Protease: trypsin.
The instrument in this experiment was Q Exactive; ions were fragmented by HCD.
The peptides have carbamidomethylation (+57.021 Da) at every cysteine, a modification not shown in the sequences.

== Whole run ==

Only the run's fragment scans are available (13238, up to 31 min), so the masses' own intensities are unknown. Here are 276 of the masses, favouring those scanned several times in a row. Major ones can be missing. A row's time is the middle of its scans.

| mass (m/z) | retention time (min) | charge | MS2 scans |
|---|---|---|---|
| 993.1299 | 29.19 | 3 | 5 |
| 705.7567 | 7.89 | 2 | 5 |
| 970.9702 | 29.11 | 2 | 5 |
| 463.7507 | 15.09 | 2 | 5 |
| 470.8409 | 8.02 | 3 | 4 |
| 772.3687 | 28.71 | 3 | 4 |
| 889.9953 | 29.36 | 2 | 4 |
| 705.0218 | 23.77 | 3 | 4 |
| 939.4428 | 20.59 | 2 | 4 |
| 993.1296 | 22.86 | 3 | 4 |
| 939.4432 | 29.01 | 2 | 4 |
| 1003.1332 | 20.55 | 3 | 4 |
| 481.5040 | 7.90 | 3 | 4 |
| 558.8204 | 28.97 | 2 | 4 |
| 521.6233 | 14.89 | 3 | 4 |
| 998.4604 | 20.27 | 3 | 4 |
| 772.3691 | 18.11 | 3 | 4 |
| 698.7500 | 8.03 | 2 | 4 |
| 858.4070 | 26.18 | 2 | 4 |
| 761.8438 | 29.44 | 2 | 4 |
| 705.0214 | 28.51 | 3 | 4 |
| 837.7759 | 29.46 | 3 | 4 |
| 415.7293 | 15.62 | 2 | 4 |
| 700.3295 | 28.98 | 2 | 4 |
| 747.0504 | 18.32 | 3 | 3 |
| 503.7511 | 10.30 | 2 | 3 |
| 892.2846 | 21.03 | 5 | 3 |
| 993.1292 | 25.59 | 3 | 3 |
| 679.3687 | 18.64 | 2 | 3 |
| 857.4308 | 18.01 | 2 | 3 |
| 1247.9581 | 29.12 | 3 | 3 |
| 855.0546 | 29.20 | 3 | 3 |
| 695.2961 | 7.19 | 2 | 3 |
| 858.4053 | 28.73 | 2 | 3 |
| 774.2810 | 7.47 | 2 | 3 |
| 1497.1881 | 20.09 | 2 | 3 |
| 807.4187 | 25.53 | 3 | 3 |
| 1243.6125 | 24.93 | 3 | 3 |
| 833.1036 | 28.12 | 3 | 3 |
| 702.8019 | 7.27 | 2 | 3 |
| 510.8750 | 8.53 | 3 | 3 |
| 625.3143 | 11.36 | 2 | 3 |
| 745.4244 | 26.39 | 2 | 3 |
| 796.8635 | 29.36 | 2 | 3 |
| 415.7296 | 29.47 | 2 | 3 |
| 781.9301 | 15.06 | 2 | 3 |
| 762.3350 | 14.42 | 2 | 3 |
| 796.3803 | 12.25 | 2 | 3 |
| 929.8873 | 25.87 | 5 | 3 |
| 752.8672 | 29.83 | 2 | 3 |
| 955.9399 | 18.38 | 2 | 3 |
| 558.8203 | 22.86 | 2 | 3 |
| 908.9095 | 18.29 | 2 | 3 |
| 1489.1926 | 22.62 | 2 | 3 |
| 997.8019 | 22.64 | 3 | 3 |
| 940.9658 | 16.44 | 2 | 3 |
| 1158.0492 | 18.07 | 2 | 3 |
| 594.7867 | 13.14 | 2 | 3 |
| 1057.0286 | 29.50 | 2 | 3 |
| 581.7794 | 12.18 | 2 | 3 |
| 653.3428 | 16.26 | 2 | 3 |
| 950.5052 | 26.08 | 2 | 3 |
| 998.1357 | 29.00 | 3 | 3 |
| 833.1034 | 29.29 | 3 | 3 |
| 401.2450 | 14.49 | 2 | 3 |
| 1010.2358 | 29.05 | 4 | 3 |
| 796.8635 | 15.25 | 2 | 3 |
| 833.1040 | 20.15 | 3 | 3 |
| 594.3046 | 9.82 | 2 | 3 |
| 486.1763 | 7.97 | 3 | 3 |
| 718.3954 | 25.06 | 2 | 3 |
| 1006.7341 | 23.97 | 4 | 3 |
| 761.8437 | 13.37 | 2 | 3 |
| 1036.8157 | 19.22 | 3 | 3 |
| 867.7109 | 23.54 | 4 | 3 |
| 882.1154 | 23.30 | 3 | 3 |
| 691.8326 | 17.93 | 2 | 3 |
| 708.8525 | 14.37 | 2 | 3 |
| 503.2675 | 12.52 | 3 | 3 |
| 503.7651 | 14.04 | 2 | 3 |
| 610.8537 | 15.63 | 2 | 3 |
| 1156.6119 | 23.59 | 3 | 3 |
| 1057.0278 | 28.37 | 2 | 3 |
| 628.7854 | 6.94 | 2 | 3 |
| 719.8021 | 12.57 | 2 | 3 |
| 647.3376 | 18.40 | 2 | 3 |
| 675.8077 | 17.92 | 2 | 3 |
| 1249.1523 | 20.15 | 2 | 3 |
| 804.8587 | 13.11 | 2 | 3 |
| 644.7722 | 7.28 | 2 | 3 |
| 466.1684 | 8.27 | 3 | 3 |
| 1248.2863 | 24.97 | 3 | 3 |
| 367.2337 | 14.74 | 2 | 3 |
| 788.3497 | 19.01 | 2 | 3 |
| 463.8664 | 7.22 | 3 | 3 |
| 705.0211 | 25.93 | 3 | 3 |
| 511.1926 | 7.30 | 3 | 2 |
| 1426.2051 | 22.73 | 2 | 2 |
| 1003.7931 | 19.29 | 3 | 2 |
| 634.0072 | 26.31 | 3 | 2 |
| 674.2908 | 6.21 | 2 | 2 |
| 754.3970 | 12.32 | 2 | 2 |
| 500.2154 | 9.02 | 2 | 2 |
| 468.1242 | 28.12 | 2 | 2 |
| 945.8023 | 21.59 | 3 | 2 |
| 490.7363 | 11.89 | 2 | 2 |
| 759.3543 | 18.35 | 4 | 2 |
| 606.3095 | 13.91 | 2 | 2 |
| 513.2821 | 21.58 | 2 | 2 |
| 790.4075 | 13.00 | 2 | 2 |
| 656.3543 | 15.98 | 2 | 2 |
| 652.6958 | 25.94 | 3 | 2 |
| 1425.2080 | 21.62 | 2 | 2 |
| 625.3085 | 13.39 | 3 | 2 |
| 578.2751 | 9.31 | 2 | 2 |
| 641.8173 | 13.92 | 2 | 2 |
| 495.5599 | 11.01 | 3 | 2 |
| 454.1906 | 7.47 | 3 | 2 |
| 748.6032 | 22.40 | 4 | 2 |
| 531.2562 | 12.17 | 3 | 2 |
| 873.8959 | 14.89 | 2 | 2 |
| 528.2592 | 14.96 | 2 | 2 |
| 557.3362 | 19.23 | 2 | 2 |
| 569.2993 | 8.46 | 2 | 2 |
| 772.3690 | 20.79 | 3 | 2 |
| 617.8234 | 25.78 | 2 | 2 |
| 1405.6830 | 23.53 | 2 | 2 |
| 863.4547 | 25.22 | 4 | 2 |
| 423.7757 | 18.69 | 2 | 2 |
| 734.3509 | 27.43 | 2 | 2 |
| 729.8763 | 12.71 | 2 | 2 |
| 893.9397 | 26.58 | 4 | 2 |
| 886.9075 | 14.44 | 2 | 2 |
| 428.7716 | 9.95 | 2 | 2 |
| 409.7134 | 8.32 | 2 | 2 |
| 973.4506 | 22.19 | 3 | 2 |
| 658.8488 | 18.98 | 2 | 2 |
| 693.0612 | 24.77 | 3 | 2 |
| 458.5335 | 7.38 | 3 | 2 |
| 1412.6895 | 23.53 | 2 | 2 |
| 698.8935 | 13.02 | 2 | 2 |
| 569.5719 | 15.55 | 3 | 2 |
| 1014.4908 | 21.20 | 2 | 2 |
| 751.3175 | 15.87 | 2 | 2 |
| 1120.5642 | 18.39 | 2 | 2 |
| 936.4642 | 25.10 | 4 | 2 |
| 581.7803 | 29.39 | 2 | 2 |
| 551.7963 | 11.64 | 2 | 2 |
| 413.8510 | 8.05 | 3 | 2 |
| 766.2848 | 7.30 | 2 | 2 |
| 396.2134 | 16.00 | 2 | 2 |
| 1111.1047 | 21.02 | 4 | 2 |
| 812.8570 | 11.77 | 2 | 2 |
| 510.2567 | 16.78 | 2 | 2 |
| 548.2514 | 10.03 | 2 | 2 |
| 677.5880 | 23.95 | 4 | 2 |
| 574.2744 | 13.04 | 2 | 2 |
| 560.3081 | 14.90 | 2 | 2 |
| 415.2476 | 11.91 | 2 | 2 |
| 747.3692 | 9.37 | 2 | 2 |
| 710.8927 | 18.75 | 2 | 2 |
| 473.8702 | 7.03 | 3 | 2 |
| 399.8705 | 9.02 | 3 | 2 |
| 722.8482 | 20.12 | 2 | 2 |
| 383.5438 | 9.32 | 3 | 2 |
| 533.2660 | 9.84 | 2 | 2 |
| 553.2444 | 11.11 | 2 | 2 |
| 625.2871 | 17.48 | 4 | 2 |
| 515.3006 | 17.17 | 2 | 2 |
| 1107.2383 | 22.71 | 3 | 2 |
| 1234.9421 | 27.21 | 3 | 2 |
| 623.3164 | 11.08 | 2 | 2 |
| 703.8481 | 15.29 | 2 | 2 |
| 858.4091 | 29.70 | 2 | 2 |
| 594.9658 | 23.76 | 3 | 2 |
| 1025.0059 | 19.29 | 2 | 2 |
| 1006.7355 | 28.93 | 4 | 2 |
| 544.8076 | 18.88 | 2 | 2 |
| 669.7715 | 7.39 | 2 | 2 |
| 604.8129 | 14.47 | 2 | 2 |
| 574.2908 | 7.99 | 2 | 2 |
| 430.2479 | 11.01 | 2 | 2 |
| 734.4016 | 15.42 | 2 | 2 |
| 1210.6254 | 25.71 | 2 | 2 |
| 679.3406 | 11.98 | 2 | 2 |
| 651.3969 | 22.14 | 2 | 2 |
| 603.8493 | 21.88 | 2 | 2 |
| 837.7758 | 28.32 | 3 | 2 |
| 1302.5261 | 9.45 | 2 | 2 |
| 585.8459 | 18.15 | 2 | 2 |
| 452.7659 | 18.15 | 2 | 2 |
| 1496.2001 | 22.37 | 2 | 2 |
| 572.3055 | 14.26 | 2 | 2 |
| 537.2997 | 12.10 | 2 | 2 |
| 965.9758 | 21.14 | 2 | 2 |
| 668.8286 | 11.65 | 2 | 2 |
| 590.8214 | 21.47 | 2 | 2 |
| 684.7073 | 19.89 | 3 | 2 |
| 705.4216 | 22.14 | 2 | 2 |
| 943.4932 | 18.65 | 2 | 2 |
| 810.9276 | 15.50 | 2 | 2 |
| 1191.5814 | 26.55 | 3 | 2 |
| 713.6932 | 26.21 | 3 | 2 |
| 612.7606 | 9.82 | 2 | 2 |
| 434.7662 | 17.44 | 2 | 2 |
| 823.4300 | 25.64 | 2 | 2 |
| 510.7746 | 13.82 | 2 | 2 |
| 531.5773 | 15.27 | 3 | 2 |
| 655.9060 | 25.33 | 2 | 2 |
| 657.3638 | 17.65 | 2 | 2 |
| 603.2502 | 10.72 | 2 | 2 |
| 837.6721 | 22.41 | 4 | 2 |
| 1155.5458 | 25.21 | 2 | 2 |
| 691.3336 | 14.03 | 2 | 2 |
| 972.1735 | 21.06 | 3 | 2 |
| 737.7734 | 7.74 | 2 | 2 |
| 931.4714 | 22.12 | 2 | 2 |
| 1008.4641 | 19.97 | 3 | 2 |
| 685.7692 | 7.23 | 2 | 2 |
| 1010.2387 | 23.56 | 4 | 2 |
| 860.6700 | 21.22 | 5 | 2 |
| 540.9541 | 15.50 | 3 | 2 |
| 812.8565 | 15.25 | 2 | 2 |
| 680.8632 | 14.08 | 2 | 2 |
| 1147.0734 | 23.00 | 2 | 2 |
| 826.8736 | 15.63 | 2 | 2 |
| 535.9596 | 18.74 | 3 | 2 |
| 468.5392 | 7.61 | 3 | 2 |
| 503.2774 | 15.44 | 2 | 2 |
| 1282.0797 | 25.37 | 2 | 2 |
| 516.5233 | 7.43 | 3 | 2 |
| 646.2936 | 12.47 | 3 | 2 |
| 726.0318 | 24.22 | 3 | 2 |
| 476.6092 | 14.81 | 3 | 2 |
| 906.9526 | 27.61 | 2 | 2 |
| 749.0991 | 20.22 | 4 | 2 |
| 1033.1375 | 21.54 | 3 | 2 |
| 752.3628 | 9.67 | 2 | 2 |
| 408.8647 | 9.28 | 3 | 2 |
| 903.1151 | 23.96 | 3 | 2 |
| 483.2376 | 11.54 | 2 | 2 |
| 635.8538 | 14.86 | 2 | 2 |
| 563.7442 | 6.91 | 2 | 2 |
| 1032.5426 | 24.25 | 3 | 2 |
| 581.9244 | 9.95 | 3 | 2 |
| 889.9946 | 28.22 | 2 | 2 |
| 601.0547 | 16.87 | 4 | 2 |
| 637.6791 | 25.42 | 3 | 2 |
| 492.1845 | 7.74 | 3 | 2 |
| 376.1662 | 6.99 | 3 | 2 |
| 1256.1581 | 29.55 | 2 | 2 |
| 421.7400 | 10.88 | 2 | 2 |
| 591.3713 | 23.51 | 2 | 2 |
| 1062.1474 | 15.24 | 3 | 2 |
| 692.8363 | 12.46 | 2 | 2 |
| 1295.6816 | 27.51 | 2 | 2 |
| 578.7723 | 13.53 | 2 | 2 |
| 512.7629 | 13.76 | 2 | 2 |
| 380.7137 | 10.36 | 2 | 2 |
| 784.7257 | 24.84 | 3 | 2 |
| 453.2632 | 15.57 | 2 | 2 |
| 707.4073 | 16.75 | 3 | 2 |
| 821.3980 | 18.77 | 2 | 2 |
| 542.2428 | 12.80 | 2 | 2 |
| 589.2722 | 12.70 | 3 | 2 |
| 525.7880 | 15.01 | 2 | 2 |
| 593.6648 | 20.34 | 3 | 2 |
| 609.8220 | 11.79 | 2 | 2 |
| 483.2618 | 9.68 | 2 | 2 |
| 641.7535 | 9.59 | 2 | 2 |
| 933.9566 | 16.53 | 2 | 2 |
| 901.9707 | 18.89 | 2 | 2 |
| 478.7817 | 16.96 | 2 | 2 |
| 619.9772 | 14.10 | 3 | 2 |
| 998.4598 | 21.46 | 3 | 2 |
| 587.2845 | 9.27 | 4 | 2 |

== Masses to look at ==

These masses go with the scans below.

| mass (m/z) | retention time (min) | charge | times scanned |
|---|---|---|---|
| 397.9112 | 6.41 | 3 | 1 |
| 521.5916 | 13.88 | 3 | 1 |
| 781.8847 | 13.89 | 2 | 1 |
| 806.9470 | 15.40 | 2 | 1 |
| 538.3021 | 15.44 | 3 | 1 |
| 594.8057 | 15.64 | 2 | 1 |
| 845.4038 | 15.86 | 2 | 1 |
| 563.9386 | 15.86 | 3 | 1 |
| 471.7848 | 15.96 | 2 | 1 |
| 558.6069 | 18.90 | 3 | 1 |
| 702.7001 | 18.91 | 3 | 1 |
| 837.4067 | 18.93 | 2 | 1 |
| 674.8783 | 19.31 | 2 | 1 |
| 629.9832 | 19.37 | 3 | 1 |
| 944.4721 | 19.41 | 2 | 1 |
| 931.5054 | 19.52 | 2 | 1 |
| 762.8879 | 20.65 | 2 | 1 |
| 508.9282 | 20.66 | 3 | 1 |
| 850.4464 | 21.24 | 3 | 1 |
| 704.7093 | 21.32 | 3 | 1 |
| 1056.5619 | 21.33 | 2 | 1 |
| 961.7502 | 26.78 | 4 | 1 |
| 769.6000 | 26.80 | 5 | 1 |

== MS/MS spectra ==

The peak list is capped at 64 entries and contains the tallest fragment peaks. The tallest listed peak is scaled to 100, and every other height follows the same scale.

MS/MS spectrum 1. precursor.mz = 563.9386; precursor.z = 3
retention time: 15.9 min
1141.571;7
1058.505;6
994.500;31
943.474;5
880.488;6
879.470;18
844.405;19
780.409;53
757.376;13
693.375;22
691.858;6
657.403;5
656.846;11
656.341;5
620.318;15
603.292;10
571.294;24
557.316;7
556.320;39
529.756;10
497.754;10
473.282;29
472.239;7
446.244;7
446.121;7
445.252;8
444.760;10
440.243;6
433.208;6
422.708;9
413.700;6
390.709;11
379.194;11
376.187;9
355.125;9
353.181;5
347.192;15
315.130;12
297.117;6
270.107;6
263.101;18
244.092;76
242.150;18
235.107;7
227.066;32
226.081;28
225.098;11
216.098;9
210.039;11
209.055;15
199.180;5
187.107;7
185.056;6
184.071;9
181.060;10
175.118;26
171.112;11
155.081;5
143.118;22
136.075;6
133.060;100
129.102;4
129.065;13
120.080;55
Ion assignments: 175.12 (y1 +R), 473.28 (y4 +GQI), 620.32 (y5 +M(ox)), 757.38 (y6 +H), 379.19 (y6++), 844.41 (y7 +S), 422.71 (y7++), 943.47 (y8 +V), 472.24 (y8++), 1058.51 (y9 +D), 529.76 (y9++), 603.29 (y10++ +F), 244.09 (b2 +DQ), 315.13 (b3 +A), 556.32 (y5-CH4SO), 693.38 (y6-CH4SO), 347.19 (y6-CH4SO++), 780.41 (y7-CH4SO), 390.71 (y7-CH4SO++), 413.70 (y7-H2O++), 440.24 (y8-CH4SO++), 994.50 (y9-CH4SO), 497.75 (y9-CH4SO++), 1141.57 (y10-CH4SO), 571.29 (y10-CH4SO++), 226.08 (b2-H2O), 227.07 (b2-NH3), 297.12 (b3-H2O), 355.13 (b4-NH3), 216.10 (a2), 242.15 (internal AGL), 376.19 (internal LFD), 433.21 (internal GLFD), 120.08 (F immonium)
Putative IDs:
1. DQAGLFDVSHM(ox)GQIR (0.99)

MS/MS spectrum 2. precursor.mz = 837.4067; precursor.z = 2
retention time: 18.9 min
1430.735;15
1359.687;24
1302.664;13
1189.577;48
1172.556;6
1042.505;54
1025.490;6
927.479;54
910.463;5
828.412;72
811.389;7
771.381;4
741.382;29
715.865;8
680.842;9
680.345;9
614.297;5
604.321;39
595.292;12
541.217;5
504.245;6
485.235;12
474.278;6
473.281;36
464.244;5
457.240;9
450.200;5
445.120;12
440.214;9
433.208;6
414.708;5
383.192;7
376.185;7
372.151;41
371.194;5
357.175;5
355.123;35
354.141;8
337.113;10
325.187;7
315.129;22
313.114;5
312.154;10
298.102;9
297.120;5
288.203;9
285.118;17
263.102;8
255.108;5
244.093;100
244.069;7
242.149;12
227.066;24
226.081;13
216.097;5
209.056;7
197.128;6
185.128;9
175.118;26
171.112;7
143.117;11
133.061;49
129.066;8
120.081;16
Against scan 1, this peptide measures about 16.00 Da lighter. The peaks in common include scan 1's b2, b3, y1 and y4. Moved by the same mass, divided by the ion's charge: scan 1's y5 to 604.32, y6 to 741.38, y7 to 828.41, y7++ to 414.71, y8 to 927.48.
Ion assignments: 175.12 (y1 +R), 288.20 (y2 +I), 473.28 (y4 +GQ), 604.32 (y5 +M), 741.38 (y6 +H), 828.41 (y7 +S), 414.71 (y7++), 927.48 (y8 +V), 464.24 (y8++), 1042.51 (y9 +D), 1189.58 (y10 +F), 595.29 (y10++), 1302.66 (y11 +L), 1359.69 (y12 +G), 680.35 (y12++), 715.87 (y13++ +A), 244.09 (b2 +DQ), 315.13 (b3 +A), 372.15 (b4 +G), 485.24 (b5 +L), 811.39 (y7-NH3), 910.46 (y8-NH3), 1025.49 (y9-NH3), 1172.56 (y10-NH3), 771.38 (y14-NH3++), 226.08 (b2-H2O), 227.07 (b2-NH3), 297.12 (b3-H2O), 298.10 (b3-NH3), 354.14 (b4-H2O), 355.12 (b4-NH3), 614.30 (b6-H2O), 216.10 (a2), 457.24 (a5), 129.07 (internal AG), 143.12 (internal GL-CO), 171.11 (internal GL), 242.15 (internal QI), 263.10 (internal FD), 376.19 (internal LFD), 433.21 (internal GLFD), 120.08 (F immonium), 680.84 (y12++ iso1)
Putative IDs:
1. DQAGLFDVSHMGQIR (0.99)

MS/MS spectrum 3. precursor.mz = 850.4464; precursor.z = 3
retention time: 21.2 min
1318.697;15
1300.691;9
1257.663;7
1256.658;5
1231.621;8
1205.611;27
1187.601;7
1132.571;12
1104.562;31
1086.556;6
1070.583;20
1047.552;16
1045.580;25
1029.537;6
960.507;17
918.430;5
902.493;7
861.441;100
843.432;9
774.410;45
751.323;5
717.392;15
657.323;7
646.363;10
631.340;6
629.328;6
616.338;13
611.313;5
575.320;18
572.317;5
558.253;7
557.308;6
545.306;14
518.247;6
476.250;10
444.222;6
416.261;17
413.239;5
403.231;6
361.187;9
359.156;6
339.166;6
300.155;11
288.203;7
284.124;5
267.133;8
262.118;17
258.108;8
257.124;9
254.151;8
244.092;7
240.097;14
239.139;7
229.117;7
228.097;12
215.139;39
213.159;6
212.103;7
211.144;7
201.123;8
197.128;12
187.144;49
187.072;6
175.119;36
Ion assignments: 175.12 (y1 +R), 288.20 (y2 +L), 416.26 (y3 +Q), 545.31 (y4 +E), 616.34 (y5 +A), 717.39 (y6 +T), 774.41 (y7 +G), 861.44 (y8 +S), 960.51 (y9 +V), 1047.55 (y10 +S), 1104.56 (y11 +G), 1205.61 (y12 +T), 1318.70 (y13 +L), 215.14 (b2 +TL), 476.25 (b4 +FN), 575.32 (b5 +V), 1132.57 (b10), 1231.62 (b11 +V), 843.43 (y8-H2O), 1029.54 (y10-H2O), 1086.56 (y11-H2O), 1187.60 (y12-H2O), 1300.69 (y13-H2O), 197.13 (b2-H2O), 557.31 (b5-H2O), 629.33 (b6-NH3), 187.14 (a2), 213.16 (internal VL), 240.10 (internal EQ-H2O), 257.12 (internal QQ), 258.11 (internal EQ), 262.12 (internal FN), 359.16 (internal TEQ), 361.19 (internal FNV)
Putative IDs:
1. TLFNVATEQQVLTGSVSGTAEQLR (0.99)

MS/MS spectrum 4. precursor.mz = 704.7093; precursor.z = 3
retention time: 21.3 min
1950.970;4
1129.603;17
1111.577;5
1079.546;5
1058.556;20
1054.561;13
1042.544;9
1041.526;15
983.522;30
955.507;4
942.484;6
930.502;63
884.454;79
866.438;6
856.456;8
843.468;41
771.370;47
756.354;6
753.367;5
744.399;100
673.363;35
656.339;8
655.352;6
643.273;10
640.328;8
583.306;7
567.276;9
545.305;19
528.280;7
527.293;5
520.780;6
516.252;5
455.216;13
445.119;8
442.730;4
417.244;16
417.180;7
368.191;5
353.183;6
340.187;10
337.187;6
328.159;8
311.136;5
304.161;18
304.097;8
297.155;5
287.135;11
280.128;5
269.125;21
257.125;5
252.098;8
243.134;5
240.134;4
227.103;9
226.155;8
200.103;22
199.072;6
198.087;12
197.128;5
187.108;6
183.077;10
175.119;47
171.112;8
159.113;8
Ion assignments: 175.12 (y1 +R), 304.16 (y2 +E), 417.24 (y3 +L), 545.31 (y4 +Q), 673.36 (y5 +Q), 337.19 (y5++), 744.40 (y6 +A), 843.47 (y7 +V), 930.50 (y8 +S), 1058.56 (y9 +Q), 1129.60 (y10 +A), 226.16 (b2 +KP), 583.31 (b5 +ELD), 640.33 (b6 +G), 771.37 (b7 +M), 884.45 (b8 +L), 442.73 (b8++), 983.52 (b9 +V), 1054.56 (b10 +A), 287.14 (y2-NH3), 527.29 (y4-H2O), 528.28 (y4-NH3), 655.35 (y5-H2O), 656.34 (y5-NH3), 1041.53 (y9-NH3), 520.78 (y9-H2O++), 1111.58 (y10-H2O), 753.37 (b7-H2O), 866.44 (b8-H2O), 856.46 (a8), 159.11 (internal SV-CO), 171.11 (internal VA), 187.11 (internal SV), 200.10 (internal AQ), 227.10 (internal PE), 243.13 (internal EL), 257.13 (internal QQ), 304.10 (internal DGM), 328.16 (internal AQQ), 340.19 (internal PEL), 417.18 (internal LDGM), 455.22 (internal PELD), 643.27 (internal PELDGM)
Putative IDs:
1. KPELDGMLVAQSVAQQLER (0.99)

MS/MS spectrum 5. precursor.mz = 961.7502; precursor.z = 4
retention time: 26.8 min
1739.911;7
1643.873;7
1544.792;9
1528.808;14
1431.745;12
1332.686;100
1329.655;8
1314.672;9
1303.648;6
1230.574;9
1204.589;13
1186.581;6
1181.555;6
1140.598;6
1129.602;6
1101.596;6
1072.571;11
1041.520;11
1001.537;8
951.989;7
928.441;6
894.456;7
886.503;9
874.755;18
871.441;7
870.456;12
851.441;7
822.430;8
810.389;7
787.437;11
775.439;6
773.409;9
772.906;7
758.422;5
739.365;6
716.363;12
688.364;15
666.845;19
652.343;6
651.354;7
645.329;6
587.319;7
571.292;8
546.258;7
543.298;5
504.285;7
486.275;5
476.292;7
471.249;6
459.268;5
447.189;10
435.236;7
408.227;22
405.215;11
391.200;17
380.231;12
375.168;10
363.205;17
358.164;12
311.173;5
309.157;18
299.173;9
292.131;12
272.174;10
Ion assignments: 486.28 (y4), 587.32 (y5 +T), 688.36 (y6 +T), 787.44 (y7 +V), 886.50 (y8 +V), 1001.54 (y9 +D), 1072.57 (y10 +A), 1332.69 (y12 +PY), 666.85 (y12++), 1431.75 (y13 +V), 1528.81 (y14 +P), 1739.91 (y16 +PN), 870.46 (y16++), 951.99 (y17++ +Y), 391.20 (b4), 504.29 (b5 +L), 651.35 (b6 +F), 1204.59 (b11), 1303.65 (b12 +V), 716.36 (b14++ +AG), 1544.79 (b15 +L), 772.91 (b15++), 1643.87 (b16 +V), 822.43 (b16++), 1314.67 (y12-H2O), 1186.58 (b11-H2O), 363.21 (a4), 476.29 (a5), 292.13 (internal GAY), 299.17 (internal VAAG), 309.16 (internal PNP), 311.17 (internal NPV), 375.17 (internal YPN), 405.22 (internal GAYL), 408.23 (internal PNPV), 447.19 (internal PYAD), 546.26 (internal PYADV), 645.33 (internal PYADVV), 773.41 (b15++ iso1)
Putative IDs:
1. VGAYLFVDMAHVAGLVAAGVYPNPVPYADVVTTTTHK (0.99)

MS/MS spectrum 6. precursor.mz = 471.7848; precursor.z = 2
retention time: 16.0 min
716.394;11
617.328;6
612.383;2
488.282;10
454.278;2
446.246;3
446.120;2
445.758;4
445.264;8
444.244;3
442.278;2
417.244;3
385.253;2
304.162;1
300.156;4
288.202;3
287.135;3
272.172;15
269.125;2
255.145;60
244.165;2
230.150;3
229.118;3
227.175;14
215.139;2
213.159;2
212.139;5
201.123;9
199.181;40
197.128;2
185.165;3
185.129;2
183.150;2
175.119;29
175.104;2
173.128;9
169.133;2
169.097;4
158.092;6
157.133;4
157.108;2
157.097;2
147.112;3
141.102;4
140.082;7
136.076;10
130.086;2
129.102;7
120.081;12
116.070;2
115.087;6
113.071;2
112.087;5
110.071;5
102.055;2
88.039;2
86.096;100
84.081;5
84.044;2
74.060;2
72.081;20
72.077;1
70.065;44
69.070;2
Ion assignments: 175.12 (y1 +R), 304.16 (y2 +E), 417.24 (y3 +I), 488.28 (y4 +A), 617.33 (y5 +E), 716.39 (y6 +V), 227.18 (b2 +LI), 157.11 (y1-H2O), 158.09 (y1-NH3), 287.14 (y2-NH3), 300.16 (y5-H2O++), 199.18 (a2), 157.13 (internal AI-CO), 185.13 (internal AI), 185.17 (internal IV-CO), 201.12 (internal VE-CO), 213.16 (internal IV), 229.12 (internal VE), 72.08 (V immonium), 84.04 (E-H2O immonium), 86.10 (L/I immonium), 102.06 (E immonium), 112.09 (R-NH3 immonium)
Putative IDs:
1. LIVEAIER (0.99)

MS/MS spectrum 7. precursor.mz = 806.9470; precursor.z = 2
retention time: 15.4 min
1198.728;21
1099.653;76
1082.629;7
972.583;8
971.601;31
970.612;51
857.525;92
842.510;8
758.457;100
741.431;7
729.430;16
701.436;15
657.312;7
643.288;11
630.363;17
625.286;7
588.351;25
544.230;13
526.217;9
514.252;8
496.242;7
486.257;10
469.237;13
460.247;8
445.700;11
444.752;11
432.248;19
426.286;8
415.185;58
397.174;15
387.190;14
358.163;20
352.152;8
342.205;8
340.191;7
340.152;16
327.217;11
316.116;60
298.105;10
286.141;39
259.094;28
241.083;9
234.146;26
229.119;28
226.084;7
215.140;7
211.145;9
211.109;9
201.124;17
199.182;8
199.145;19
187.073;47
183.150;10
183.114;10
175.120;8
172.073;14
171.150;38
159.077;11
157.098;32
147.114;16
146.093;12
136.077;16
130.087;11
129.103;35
Ion assignments: 147.11 (y1 +K), 234.15 (y2 +S), 432.25 (y4 +PT), 588.35 (y5 +R), 701.44 (y6 +I), 758.46 (y7 +G), 857.53 (y8 +V), 970.61 (y9 +I), 1099.65 (y10 +E), 1198.73 (y11 +V), 157.10 (b2 +VG), 286.14 (b3 +E), 415.19 (b4 +E), 514.25 (b5 +V), 130.09 (y1-NH3), 741.43 (y7-NH3), 1082.63 (y10-NH3), 397.17 (b4-H2O), 496.24 (b5-H2O), 625.29 (b6-H2O), 129.10 (a2), 387.19 (a4), 486.26 (a5), 159.08 (internal GE-CO), 187.07 (internal GE), 201.12 (internal EV-CO), 211.11 (internal EV-H2O), 229.12 (internal EV), 241.08 (internal EE-H2O), 259.09 (internal EE), 298.11 (internal GEE-H2O), 316.12 (internal GEE), 327.22 (internal GIR), 340.15 (internal EEV-H2O), 342.21 (internal VEI), 358.16 (internal EEV), 426.29 (internal VGIR)
Putative IDs:
1. VGEEVEIVGIRPTSK (0.99)

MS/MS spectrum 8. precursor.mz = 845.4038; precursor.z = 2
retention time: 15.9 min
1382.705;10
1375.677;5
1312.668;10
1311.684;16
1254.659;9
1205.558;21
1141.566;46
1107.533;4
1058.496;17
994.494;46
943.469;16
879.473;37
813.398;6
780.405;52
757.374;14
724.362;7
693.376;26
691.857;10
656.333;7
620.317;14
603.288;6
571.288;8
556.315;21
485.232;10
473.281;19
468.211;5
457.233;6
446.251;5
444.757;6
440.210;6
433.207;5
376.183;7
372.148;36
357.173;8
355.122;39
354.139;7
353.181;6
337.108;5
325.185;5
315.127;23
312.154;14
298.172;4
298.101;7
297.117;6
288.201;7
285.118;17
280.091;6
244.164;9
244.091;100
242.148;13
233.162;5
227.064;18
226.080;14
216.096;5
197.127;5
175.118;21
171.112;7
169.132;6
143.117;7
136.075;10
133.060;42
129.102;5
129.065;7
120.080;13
Same neutral mass as scan 1, at another charge and at about the same time. Recurring here: scan 1's b3, y1, y4, y5, y6, y8, y9 and y10++.
Ion assignments: 175.12 (y1 +R), 288.20 (y2 +I), 473.28 (y4 +GQ), 620.32 (y5 +M(ox)), 757.37 (y6 +H), 943.47 (y8 +VS), 1058.50 (y9 +D), 1205.56 (y10 +F), 603.29 (y10++), 1375.68 (y12 +GL), 244.09 (b2 +DQ), 315.13 (b3 +A), 372.15 (b4 +G), 485.23 (b5 +L), 556.32 (y5-CH4SO), 693.38 (y6-CH4SO), 780.41 (y7-CH4SO), 879.47 (y8-CH4SO), 994.49 (y9-CH4SO), 1141.57 (y10-CH4SO), 571.29 (y10-CH4SO++), 1382.71 (y13-CH4SO), 226.08 (b2-H2O), 227.06 (b2-NH3), 297.12 (b3-H2O), 298.10 (b3-NH3), 354.14 (b4-H2O), 355.12 (b4-NH3), 468.21 (b5-NH3), 216.10 (a2), 813.40 (precursor-CH4SO++), 129.07 (internal AG), 143.12 (internal GL-CO), 171.11 (internal GL), 242.15 (internal QI), 376.18 (internal LFD), 433.21 (internal GLFD), 120.08 (F immonium)
Putative IDs:
1. DQAGLFDVSHM(ox)GQIR (0.99)

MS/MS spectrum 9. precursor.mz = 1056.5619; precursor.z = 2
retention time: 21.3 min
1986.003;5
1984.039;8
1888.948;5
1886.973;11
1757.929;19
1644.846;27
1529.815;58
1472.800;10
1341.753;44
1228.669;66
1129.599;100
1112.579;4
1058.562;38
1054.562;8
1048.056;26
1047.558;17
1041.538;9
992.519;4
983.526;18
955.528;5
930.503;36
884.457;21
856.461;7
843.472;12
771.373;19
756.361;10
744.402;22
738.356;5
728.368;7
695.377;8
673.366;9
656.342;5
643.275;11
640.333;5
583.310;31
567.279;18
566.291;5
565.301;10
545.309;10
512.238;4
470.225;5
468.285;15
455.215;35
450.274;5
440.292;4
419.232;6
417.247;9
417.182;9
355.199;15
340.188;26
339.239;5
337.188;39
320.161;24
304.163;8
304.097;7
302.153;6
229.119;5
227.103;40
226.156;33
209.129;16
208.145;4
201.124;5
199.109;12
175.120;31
Same neutral mass as scan 4, in a different charge state and at about the same time. Shared peaks include that scan's y3, y4, y5, y6, y7, y8, y9 and y10.
Ion assignments: 175.12 (y1 +R), 304.16 (y2 +E), 417.25 (y3 +L), 545.31 (y4 +Q), 673.37 (y5 +Q), 744.40 (y6 +A), 843.47 (y7 +V), 930.50 (y8 +S), 1058.56 (y9 +Q), 1129.60 (y10 +A), 565.30 (y10++), 1228.67 (y11 +V), 1341.75 (y12 +L), 1472.80 (y13 +M), 1529.82 (y14 +G), 1644.85 (y15 +D), 1757.93 (y16 +L), 1886.97 (y17 +E), 1984.04 (y18 +P), 992.52 (y18++), 226.16 (b2 +KP), 355.20 (b3 +E), 468.29 (b4 +L), 583.31 (b5 +D), 640.33 (b6 +G), 771.37 (b7 +M), 884.46 (b8 +L), 983.53 (b9 +V), 1054.56 (b10 +A), 656.34 (y5-NH3), 1041.54 (y9-NH3), 1112.58 (y10-NH3), 208.15 (b2-H2O), 209.13 (b2-NH3), 337.19 (b3-H2O), 450.27 (b4-H2O), 856.46 (a8), 955.53 (a9), 1047.56 (precursor-H2O++), 1048.06 (precursor-NH3++), 199.11 (internal PE-CO), 201.12 (internal LD-CO), 227.10 (internal PE), 229.12 (internal LD), 302.15 (internal GML), 304.10 (internal DGM), 340.19 (internal PEL), 417.18 (internal LDGM), 455.22 (internal PELD), 512.24 (internal PELDG), 643.28 (internal PELDGM)
Putative IDs:
1. KPELDGMLVAQSVAQQLER (0.99)

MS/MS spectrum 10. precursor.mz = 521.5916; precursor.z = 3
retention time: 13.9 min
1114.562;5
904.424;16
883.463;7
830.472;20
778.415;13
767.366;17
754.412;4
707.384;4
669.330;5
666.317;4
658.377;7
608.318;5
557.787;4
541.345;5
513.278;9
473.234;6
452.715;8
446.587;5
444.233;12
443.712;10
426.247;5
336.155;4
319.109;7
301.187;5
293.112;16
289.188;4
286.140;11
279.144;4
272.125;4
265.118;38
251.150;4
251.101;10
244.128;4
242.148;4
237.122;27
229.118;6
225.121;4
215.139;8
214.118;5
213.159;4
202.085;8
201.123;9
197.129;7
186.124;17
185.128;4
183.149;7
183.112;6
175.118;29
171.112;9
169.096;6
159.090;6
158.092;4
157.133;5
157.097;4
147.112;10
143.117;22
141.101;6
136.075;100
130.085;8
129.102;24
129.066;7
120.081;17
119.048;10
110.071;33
Ion assignments: 175.12 (y1 +R), 666.32 (y5), 767.37 (y6 +T), 904.42 (y7 +H), 452.72 (y7++), 1114.56 (y9 +PI), 557.79 (y9++), 171.11 (b2 +VA), 286.14 (b3 +D), 158.09 (y1-NH3), 443.71 (y7-H2O++), 143.12 (a2), 251.15 (internal IH), 110.07 (H immonium), 120.08 (F immonium), 136.08 (Y immonium)
Putative IDs:
1. VADYPIHTQFTDR (0.99)

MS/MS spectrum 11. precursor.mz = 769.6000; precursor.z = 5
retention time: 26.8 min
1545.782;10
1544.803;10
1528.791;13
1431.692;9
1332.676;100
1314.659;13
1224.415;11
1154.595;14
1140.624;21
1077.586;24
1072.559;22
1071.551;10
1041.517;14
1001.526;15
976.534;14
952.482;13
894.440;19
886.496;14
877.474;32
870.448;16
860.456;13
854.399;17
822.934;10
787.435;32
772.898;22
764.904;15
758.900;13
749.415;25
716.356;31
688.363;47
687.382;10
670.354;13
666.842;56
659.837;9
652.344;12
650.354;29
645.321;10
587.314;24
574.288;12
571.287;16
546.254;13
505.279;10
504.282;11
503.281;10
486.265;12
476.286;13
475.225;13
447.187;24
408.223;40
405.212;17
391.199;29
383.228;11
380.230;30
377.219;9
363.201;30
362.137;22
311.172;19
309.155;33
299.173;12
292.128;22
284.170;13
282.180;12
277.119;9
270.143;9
The same neutral mass as scan 5, at another charge and at about the same time. Shared peaks include that scan's y7, y8, y9, y10, y12, y12++, y14 and y16++.
Ion assignments: 284.17 (y2 +HK), 486.27 (y4 +TT), 587.31 (y5 +T), 688.36 (y6 +T), 787.44 (y7 +V), 886.50 (y8 +V), 1001.53 (y9 +D), 1072.56 (y10 +A), 1332.68 (y12 +PY), 666.84 (y12++), 1528.79 (y14 +PV), 764.90 (y14++), 870.45 (y16++ +PN), 391.20 (b4), 504.28 (b5 +L), 1431.69 (b14), 716.36 (b14++), 1544.80 (b15 +L), 772.90 (b15++), 670.35 (y6-H2O), 1314.66 (y12-H2O), 363.20 (a4), 476.29 (a5), 292.13 (internal GAY), 299.17 (internal VAAG), 309.16 (internal PNP), 311.17 (internal NPV), 405.21 (internal GAYL), 408.22 (internal PNPV), 447.19 (internal PYAD), 505.28 (internal PNPVP), 546.25 (internal PYADV), 645.32 (internal PYADVV)
Putative IDs:
1. VGAYLFVDMAHVAGLVAAGVYPNPVPYADVVTTTTHK (0.90)

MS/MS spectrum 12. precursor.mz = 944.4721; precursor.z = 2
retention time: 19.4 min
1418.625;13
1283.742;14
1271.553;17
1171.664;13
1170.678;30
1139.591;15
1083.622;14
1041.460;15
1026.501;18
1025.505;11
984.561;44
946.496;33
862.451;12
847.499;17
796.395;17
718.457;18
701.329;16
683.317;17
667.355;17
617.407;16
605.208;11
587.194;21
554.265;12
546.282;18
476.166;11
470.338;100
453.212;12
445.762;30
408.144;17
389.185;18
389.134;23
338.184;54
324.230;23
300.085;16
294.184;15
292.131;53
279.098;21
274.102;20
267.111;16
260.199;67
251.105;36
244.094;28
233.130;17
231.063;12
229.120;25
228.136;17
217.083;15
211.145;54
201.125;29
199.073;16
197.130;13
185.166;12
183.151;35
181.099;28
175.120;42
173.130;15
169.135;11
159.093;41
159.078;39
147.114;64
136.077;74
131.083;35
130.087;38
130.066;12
Ion assignments: 147.11 (y1 +K), 260.20 (y2 +L), 470.34 (y4 +PL), 617.41 (y5 +F), 718.46 (y6 +T), 847.50 (y7 +E), 984.56 (y8 +H), 1083.62 (y9 +V), 1283.74 (y11 +LS), 159.08 (b2 +SA), 274.10 (b3 +D), 389.13 (b4 +D), 476.17 (b5 +S), 605.21 (b6 +E), 1041.46 (b10), 1271.55 (b12 +ET), 1418.63 (b13 +F), 130.09 (y1-NH3), 587.19 (b6-H2O), 131.08 (a2), 324.23 (internal PLL), 453.21 (internal SVHE)
Putative IDs:
1. SADDSELSVHETFPLLK (0.99)

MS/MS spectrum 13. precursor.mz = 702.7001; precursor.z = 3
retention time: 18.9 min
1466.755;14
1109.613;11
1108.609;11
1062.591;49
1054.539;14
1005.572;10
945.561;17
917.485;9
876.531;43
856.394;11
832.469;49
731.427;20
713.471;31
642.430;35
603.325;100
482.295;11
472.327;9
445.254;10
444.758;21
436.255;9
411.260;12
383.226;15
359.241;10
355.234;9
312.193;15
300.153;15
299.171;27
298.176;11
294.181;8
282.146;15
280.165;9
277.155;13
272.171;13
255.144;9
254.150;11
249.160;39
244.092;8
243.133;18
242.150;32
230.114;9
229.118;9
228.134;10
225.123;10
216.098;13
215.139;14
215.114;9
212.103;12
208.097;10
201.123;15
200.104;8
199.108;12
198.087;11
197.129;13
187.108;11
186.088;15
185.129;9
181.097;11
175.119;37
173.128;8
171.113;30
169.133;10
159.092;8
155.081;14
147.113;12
Ion assignments: 175.12 (y1 +R), 272.17 (y2 +P), 603.33 (y5 +PFS), 731.43 (y6 +K), 832.47 (y7 +T), 945.56 (y8 +I), 1108.61 (y9 +Y), 242.15 (b2 +IQ), 299.17 (b3 +G), 255.14 (y2-NH3), 225.12 (b2-NH3), 282.15 (b3-NH3), 228.13 (internal VGA), 244.09 (internal GAD), 300.15 (internal GLE), 1109.61 (y9 iso1)
Putative IDs:
1. IQGLEVGADDYITKPFSPR (0.99)

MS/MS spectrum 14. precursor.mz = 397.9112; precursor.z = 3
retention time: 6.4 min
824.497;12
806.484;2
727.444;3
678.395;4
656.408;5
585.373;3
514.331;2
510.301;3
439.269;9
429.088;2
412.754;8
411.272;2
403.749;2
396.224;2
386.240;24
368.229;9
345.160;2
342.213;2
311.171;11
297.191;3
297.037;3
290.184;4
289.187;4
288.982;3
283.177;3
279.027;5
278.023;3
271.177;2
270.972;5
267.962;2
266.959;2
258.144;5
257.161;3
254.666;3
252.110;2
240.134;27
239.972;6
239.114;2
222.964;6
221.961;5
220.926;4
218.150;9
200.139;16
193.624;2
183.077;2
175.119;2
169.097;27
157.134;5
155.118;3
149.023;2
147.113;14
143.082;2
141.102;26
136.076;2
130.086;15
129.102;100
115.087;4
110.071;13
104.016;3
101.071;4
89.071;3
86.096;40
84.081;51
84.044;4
Ion assignments: 147.11 (y1 +K), 218.15 (y2 +A), 289.19 (y3 +A), 386.24 (y4 +P), 193.62 (y4++), 514.33 (y5 +K), 585.37 (y6 +A), 656.41 (y7 +A), 727.44 (y8 +A), 824.50 (y9 +P), 412.75 (y9++), 169.10 (b2 +PA), 240.13 (b3 +A), 368.23 (b4 +K), 678.40 (b8), 806.48 (b9 +K), 403.75 (b9++), 129.10 (y1-H2O), 130.09 (y1-NH3), 200.14 (y2-H2O), 271.18 (y3-H2O), 141.10 (a2), 297.19 (internal AKP), 311.17 (internal PAAA), 342.21 (internal AAAK), 439.27 (internal PAAAK), 84.08 (K-NH3 immonium)
Putative IDs:
1. PAAKPAAAKPAAK (0.80)
2. PAAKPAAAKAPAK (0.10)

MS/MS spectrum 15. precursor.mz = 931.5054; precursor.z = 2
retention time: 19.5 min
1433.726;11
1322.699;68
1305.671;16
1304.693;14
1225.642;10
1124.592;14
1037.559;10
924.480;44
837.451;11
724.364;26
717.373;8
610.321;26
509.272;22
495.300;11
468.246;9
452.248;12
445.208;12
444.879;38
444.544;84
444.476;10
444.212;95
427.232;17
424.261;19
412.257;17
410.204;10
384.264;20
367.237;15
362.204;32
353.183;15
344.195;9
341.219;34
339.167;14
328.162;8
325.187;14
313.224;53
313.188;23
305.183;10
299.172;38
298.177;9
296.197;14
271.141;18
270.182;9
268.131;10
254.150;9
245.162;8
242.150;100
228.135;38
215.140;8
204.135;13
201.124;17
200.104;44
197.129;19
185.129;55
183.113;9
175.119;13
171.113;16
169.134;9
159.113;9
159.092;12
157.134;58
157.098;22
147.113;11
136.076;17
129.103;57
Ion assignments: 147.11 (y1 +K), 204.14 (y2 +G), 305.18 (y3 +T), 362.20 (y4 +G), 509.27 (y5 +F), 610.32 (y6 +T), 724.36 (y7 +N), 837.45 (y8 +L), 924.48 (y9 +S), 1037.56 (y10 +I), 1124.59 (y11 +S), 1225.64 (y12 +T), 1322.70 (y13 +P), 185.13 (b2 +AI), 242.15 (b3 +G), 341.22 (b4 +V), 412.26 (b5 +A), 129.10 (y1-H2O), 344.20 (y4-H2O), 1304.69 (y13-H2O), 1305.67 (y13-NH3), 1433.73 (y14-NH3), 717.37 (y14-NH3++), 157.13 (a2), 313.22 (a4), 384.26 (a5), 157.10 (internal GV), 171.11 (internal IG), 183.11 (internal SI-H2O), 200.10 (internal AQ), 201.12 (internal SI), 228.14 (internal LN), 270.18 (internal IGV), 299.17 (internal VAQ)
Putative IDs:
1. AIGVAQPTSISLNTFGTGK (0.99)

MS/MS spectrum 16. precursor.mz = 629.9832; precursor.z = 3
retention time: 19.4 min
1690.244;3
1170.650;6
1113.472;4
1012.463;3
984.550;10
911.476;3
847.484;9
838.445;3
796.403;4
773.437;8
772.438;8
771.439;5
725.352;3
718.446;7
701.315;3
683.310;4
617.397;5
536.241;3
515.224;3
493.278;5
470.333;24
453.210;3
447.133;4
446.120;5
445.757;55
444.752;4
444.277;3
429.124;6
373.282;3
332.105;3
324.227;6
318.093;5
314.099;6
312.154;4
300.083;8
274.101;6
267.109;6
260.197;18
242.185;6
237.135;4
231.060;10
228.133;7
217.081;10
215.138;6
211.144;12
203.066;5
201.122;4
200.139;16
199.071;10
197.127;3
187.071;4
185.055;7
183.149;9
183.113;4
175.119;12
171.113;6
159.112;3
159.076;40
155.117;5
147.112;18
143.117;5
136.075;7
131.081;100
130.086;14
The same neutral mass as scan 12, at another charge and at about the same time. The peaks in common include that scan's b3, y1, y2, y4, y5, y6, y7 and y8.
Ion assignments: 147.11 (y1 +K), 260.20 (y2 +L), 373.28 (y3 +L), 470.33 (y4 +P), 617.40 (y5 +F), 718.45 (y6 +T), 847.48 (y7 +E), 984.55 (y8 +H), 1170.65 (y10 +SV), 159.08 (b2 +SA), 274.10 (b3 +D), 130.09 (y1-NH3), 242.19 (y2-H2O), 131.08 (a2), 183.11 (internal LS-H2O), 183.15 (internal PL-CO), 185.06 (internal DS-H2O), 187.07 (internal AD), 199.07 (internal SE-H2O), 201.12 (internal LS), 203.07 (internal DS), 211.14 (internal PL), 217.08 (internal SE), 231.06 (internal DD), 237.14 (internal VH), 267.11 (internal HE), 300.08 (internal DDS-H2O), 314.10 (internal DSE-H2O), 318.09 (internal DDS), 324.23 (internal PLL), 332.11 (internal DSE), 447.13 (internal DDSE), 453.21 (internal SVHE), 515.22 (internal HETF)
Putative IDs:
1. SADDSELSVHETFPLLK (0.99)

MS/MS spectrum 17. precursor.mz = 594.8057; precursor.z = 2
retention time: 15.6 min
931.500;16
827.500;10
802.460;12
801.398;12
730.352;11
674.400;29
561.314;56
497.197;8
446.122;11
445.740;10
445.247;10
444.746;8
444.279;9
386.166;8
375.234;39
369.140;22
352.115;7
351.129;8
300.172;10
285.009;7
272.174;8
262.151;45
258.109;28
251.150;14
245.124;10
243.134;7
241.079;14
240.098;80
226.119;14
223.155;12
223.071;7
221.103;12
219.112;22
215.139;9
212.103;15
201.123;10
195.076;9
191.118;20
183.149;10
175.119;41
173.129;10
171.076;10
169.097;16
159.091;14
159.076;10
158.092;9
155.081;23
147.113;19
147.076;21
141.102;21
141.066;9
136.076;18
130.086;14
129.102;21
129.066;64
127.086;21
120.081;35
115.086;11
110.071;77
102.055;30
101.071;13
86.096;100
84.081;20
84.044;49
Ion assignments: 175.12 (y1 +R), 262.15 (y2 +S), 375.23 (y3 +I), 561.31 (y4 +W), 674.40 (y5 +L), 802.46 (y6 +Q), 931.50 (y7 +E), 258.11 (b2 +EQ), 158.09 (y1-NH3), 245.12 (y2-NH3), 240.10 (b2-H2O), 241.08 (b2-NH3), 369.14 (b3-H2O), 497.20 (b4-H2O), 102.06 (a1), 173.13 (internal IS-CO), 201.12 (internal IS), 272.17 (internal LW-CO), 300.17 (internal LW), 386.17 (internal QEQ), 84.04 (E-H2O immonium), 86.10 (L/I immonium), 101.07 (Q immonium), 159.09 (W immonium)
Putative IDs:
1. EQEQLWISR (0.99)

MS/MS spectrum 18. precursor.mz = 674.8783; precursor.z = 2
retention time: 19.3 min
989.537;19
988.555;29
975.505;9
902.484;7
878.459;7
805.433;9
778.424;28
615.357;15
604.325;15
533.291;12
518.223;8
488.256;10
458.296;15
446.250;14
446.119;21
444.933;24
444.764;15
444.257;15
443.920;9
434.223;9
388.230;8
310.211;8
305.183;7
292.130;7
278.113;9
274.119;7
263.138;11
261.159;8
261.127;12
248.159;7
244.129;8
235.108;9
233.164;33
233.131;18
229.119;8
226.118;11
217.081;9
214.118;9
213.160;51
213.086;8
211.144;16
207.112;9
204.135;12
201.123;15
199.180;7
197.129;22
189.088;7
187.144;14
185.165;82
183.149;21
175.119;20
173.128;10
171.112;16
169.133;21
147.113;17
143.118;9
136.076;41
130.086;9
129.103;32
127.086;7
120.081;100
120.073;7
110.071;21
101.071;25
Ion assignments: 147.11 (y1 +K), 204.14 (y2 +G), 305.18 (y3 +T), 434.22 (y4 +E), 533.29 (y5 +V), 604.33 (y6 +A), 902.48 (y9 +GLQ), 989.54 (y10 +S), 213.16 (b2 +VL), 129.10 (y1-H2O), 130.09 (y1-NH3), 185.17 (a2), 274.12 (internal FSG-H2O), 292.13 (internal FSG), 101.07 (Q immonium), 120.08 (F immonium)
Putative IDs:
1. VLFSGLQAVETGK (0.99)

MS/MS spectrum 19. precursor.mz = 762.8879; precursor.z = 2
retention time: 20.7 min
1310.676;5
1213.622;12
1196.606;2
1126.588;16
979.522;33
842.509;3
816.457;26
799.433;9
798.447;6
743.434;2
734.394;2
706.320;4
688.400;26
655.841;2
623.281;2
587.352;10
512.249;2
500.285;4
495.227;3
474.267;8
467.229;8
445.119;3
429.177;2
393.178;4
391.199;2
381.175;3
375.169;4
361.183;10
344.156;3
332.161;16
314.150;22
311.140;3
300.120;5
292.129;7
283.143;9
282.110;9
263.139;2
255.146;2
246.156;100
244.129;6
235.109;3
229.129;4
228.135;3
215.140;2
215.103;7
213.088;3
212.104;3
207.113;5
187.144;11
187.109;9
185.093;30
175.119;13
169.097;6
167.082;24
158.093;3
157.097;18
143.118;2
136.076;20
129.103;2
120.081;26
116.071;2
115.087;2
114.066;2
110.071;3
Ion assignments: 175.12 (y1 +R), 246.16 (y2 +A), 361.18 (y3 +D), 474.27 (y4 +I), 587.35 (y5 +I), 688.40 (y6 +T), 816.46 (y7 +Q), 979.52 (y8 +Y), 1126.59 (y9 +F), 1213.62 (y10 +S), 1310.68 (y11 +P), 655.84 (y11++), 215.10 (b2 +VD), 158.09 (y1-NH3), 229.13 (y2-NH3), 344.16 (y3-NH3), 798.45 (y7-H2O), 799.43 (y7-NH3), 1196.61 (y10-NH3), 381.18 (b4-H2O), 187.11 (a2), 157.10 (internal PS-CO), 167.08 (internal PS-H2O), 185.09 (internal PS), 187.14 (internal TI-CO), 207.11 (internal SF-CO), 213.09 (internal DP), 215.14 (internal TI), 235.11 (internal SF), 282.11 (internal DPS-H2O), 283.14 (internal FY-CO), 292.13 (internal YQ), 300.12 (internal DPS), 311.14 (internal FY), 314.15 (internal PSF-H2O), 332.16 (internal PSF), 375.17 (internal YQT-H2O), 393.18 (internal YQT), 495.23 (internal PSFY), 623.28 (internal PSFYQ), 120.08 (F immonium), 136.08 (Y immonium)
Putative IDs:
1. VDPSFYQTIIDAR (0.99)

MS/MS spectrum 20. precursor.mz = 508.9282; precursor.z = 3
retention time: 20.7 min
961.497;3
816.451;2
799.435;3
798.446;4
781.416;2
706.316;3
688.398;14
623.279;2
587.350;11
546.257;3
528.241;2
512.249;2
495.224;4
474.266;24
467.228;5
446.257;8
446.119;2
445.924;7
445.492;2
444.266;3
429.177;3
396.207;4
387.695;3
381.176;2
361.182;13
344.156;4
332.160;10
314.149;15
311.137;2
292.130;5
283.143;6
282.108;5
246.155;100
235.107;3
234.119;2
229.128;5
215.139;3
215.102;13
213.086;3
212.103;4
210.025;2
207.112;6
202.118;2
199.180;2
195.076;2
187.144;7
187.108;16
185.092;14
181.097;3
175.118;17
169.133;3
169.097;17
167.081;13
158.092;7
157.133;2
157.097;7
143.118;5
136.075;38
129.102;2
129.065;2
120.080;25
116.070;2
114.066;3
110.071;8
The same neutral mass as scan 19, at another charge and at about the same time. Recurring here: that scan's b2, y1, y2, y3, y4, y5, y6 and y7.
Ion assignments: 175.12 (y1 +R), 246.16 (y2 +A), 361.18 (y3 +D), 181.10 (y3++), 474.27 (y4 +I), 587.35 (y5 +I), 688.40 (y6 +T), 816.45 (y7 +Q), 215.10 (b2 +VD), 546.26 (b5 +PSF), 158.09 (y1-NH3), 229.13 (y2-NH3), 344.16 (y3-NH3), 798.45 (y7-H2O), 799.44 (y7-NH3), 381.18 (b4-H2O), 528.24 (b5-H2O), 187.11 (a2), 157.10 (internal PS-CO), 167.08 (internal PS-H2O), 185.09 (internal PS), 187.14 (internal TI-CO), 207.11 (internal SF-CO), 213.09 (internal DP), 215.14 (internal TI), 235.11 (internal SF), 283.14 (internal FY-CO), 292.13 (internal YQ), 311.14 (internal FY), 314.15 (internal PSF-H2O), 332.16 (internal PSF), 495.22 (internal PSFY), 623.28 (internal PSFYQ), 120.08 (F immonium), 136.08 (Y immonium)
Putative IDs:
1. VDPSFYQTIIDAR (0.99)

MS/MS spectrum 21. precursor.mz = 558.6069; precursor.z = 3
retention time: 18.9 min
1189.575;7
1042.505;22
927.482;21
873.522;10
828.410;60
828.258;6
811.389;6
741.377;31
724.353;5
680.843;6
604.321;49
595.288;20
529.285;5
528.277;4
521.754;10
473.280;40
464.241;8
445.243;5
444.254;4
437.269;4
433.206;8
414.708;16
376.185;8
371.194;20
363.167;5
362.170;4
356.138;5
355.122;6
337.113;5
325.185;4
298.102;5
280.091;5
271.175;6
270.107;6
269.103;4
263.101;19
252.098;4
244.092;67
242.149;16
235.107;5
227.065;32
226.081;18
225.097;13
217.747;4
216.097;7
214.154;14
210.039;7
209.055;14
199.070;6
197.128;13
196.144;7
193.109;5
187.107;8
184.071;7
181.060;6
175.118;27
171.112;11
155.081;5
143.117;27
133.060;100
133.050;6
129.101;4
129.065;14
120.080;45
Same neutral mass as scan 2, at another charge and at about the same time. Recurring here: that scan's y6, y7, y7++, y8, y8++, y9, y10 and y10++.
Ion assignments: 175.12 (y1 +R), 473.28 (y4 +GQI), 604.32 (y5 +M), 741.38 (y6 +H), 371.19 (y6++), 828.41 (y7 +S), 414.71 (y7++), 927.48 (y8 +V), 464.24 (y8++), 1042.51 (y9 +D), 521.75 (y9++), 1189.58 (y10 +F), 595.29 (y10++), 244.09 (b2 +DQ), 271.18 (y2-NH3), 724.35 (y6-NH3), 811.39 (y7-NH3), 226.08 (b2-H2O), 227.07 (b2-NH3), 298.10 (b3-NH3), 355.12 (b4-NH3), 216.10 (a2), 129.07 (internal AG), 143.12 (internal GL-CO), 171.11 (internal GL), 187.11 (internal VS), 214.15 (internal QI-CO), 225.10 (internal SH), 235.11 (internal FD-CO), 242.15 (internal QI), 263.10 (internal FD), 269.10 (internal HM), 356.14 (internal SHM), 362.17 (internal FDV), 376.19 (internal LFD), 433.21 (internal GLFD), 120.08 (F immonium)
Putative IDs:
1. DQAGLFDVSHMGQIR (0.98)

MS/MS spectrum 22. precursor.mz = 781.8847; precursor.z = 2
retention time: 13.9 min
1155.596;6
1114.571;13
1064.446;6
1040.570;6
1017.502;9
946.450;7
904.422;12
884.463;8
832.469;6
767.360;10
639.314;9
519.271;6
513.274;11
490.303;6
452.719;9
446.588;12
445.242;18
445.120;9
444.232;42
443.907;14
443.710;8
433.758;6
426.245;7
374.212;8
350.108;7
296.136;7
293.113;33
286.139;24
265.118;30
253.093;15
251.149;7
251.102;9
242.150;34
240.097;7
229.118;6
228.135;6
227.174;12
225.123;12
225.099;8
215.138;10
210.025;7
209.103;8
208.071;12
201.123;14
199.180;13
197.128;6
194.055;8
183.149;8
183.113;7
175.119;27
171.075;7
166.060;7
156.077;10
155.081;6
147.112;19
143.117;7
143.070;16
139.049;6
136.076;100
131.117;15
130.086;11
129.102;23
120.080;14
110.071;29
Same neutral mass as scan 10, at another charge and at about the same time. Recurring here: that scan's b3, y1, y6, y7, y7++ and y9.
Ion assignments: 175.12 (y1 +R), 767.36 (y6), 904.42 (y7 +H), 452.72 (y7++), 1017.50 (y8 +I), 1114.57 (y9 +P), 639.31 (y10++ +Y), 286.14 (b3 +VAD), 443.71 (y7-H2O++), 143.12 (a2), 110.07 (H immonium), 120.08 (F immonium), 136.08 (Y immonium)
Putative IDs:
1. VADYPIHTQFTDR (0.99)

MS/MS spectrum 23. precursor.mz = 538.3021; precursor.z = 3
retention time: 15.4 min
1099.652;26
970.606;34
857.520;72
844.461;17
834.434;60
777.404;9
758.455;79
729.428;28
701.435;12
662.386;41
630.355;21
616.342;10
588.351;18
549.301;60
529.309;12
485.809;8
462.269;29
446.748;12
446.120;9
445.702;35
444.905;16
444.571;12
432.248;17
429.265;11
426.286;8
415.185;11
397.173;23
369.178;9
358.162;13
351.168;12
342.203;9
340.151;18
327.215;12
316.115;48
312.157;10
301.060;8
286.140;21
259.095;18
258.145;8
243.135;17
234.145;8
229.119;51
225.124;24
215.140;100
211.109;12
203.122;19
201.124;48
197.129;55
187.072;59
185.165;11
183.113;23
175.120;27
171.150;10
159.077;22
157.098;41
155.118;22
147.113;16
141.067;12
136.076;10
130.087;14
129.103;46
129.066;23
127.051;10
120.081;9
Same neutral mass as scan 7, in a different charge state and at about the same time. The peaks in common include that scan's y2, y4, y5, y6, y7, y8, y9 and y10.
Ion assignments: 147.11 (y1 +K), 234.15 (y2 +S), 432.25 (y4 +PT), 588.35 (y5 +R), 701.44 (y6 +I), 758.46 (y7 +G), 857.52 (y8 +V), 429.27 (y8++), 970.61 (y9 +I), 485.81 (y9++), 1099.65 (y10 +E), 157.10 (b2 +VG), 286.14 (b3 +E), 415.19 (b4 +E), 130.09 (y1-NH3), 397.17 (b4-H2O), 129.10 (a2), 258.15 (a3), 316.12 (internal GEE), 327.22 (internal GIR), 340.15 (internal EEV-H2O), 342.20 (internal VEI), 358.16 (internal EEV), 426.29 (internal VGIR)
Putative IDs:
1. VGEEVEIVGIRPTSK (0.99)

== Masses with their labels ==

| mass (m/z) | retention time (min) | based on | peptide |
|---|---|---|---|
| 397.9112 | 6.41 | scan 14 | PAAKPAAAKPAAK (uncertain) |
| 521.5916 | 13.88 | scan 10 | VADYPIHTQFTDR |
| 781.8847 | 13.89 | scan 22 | VADYPIHTQFTDR |
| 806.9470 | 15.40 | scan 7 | VGEEVEIVGIRPTSK |
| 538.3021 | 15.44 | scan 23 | VGEEVEIVGIRPTSK |
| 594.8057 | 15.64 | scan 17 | EQEQLWISR |
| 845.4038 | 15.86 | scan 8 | DQAGLFDVSHM(ox)GQIR |
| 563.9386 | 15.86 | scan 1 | DQAGLFDVSHM(ox)GQIR |
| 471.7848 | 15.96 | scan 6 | LIVEAIER |
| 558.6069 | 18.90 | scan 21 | DQAGLFDVSHMGQIR |
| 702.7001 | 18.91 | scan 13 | IQGLEVGADDYITKPFSPR |
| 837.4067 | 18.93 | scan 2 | DQAGLFDVSHMGQIR |
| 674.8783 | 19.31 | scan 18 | VLFSGLQAVETGK |
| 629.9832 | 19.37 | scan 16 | SADDSELSVHETFPLLK |
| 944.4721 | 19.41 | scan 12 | SADDSELSVHETFPLLK |
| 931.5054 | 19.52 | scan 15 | AIGVAQPTSISLNTFGTGK |
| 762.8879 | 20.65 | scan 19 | VDPSFYQTIIDAR |
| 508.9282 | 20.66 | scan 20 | VDPSFYQTIIDAR |
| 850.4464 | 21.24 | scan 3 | TLFNVATEQQVLTGSVSGTAEQLR |
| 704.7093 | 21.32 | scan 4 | KPELDGMLVAQSVAQQLER |
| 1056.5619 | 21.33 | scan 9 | KPELDGMLVAQSVAQQLER |
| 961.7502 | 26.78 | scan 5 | VGAYLFVDMAHVAGLVAAGVYPNPVPYADVVTTTTHK |
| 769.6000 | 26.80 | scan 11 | VGAYLFVDMAHVAGLVAAGVYPNPVPYADVVTTTTHK |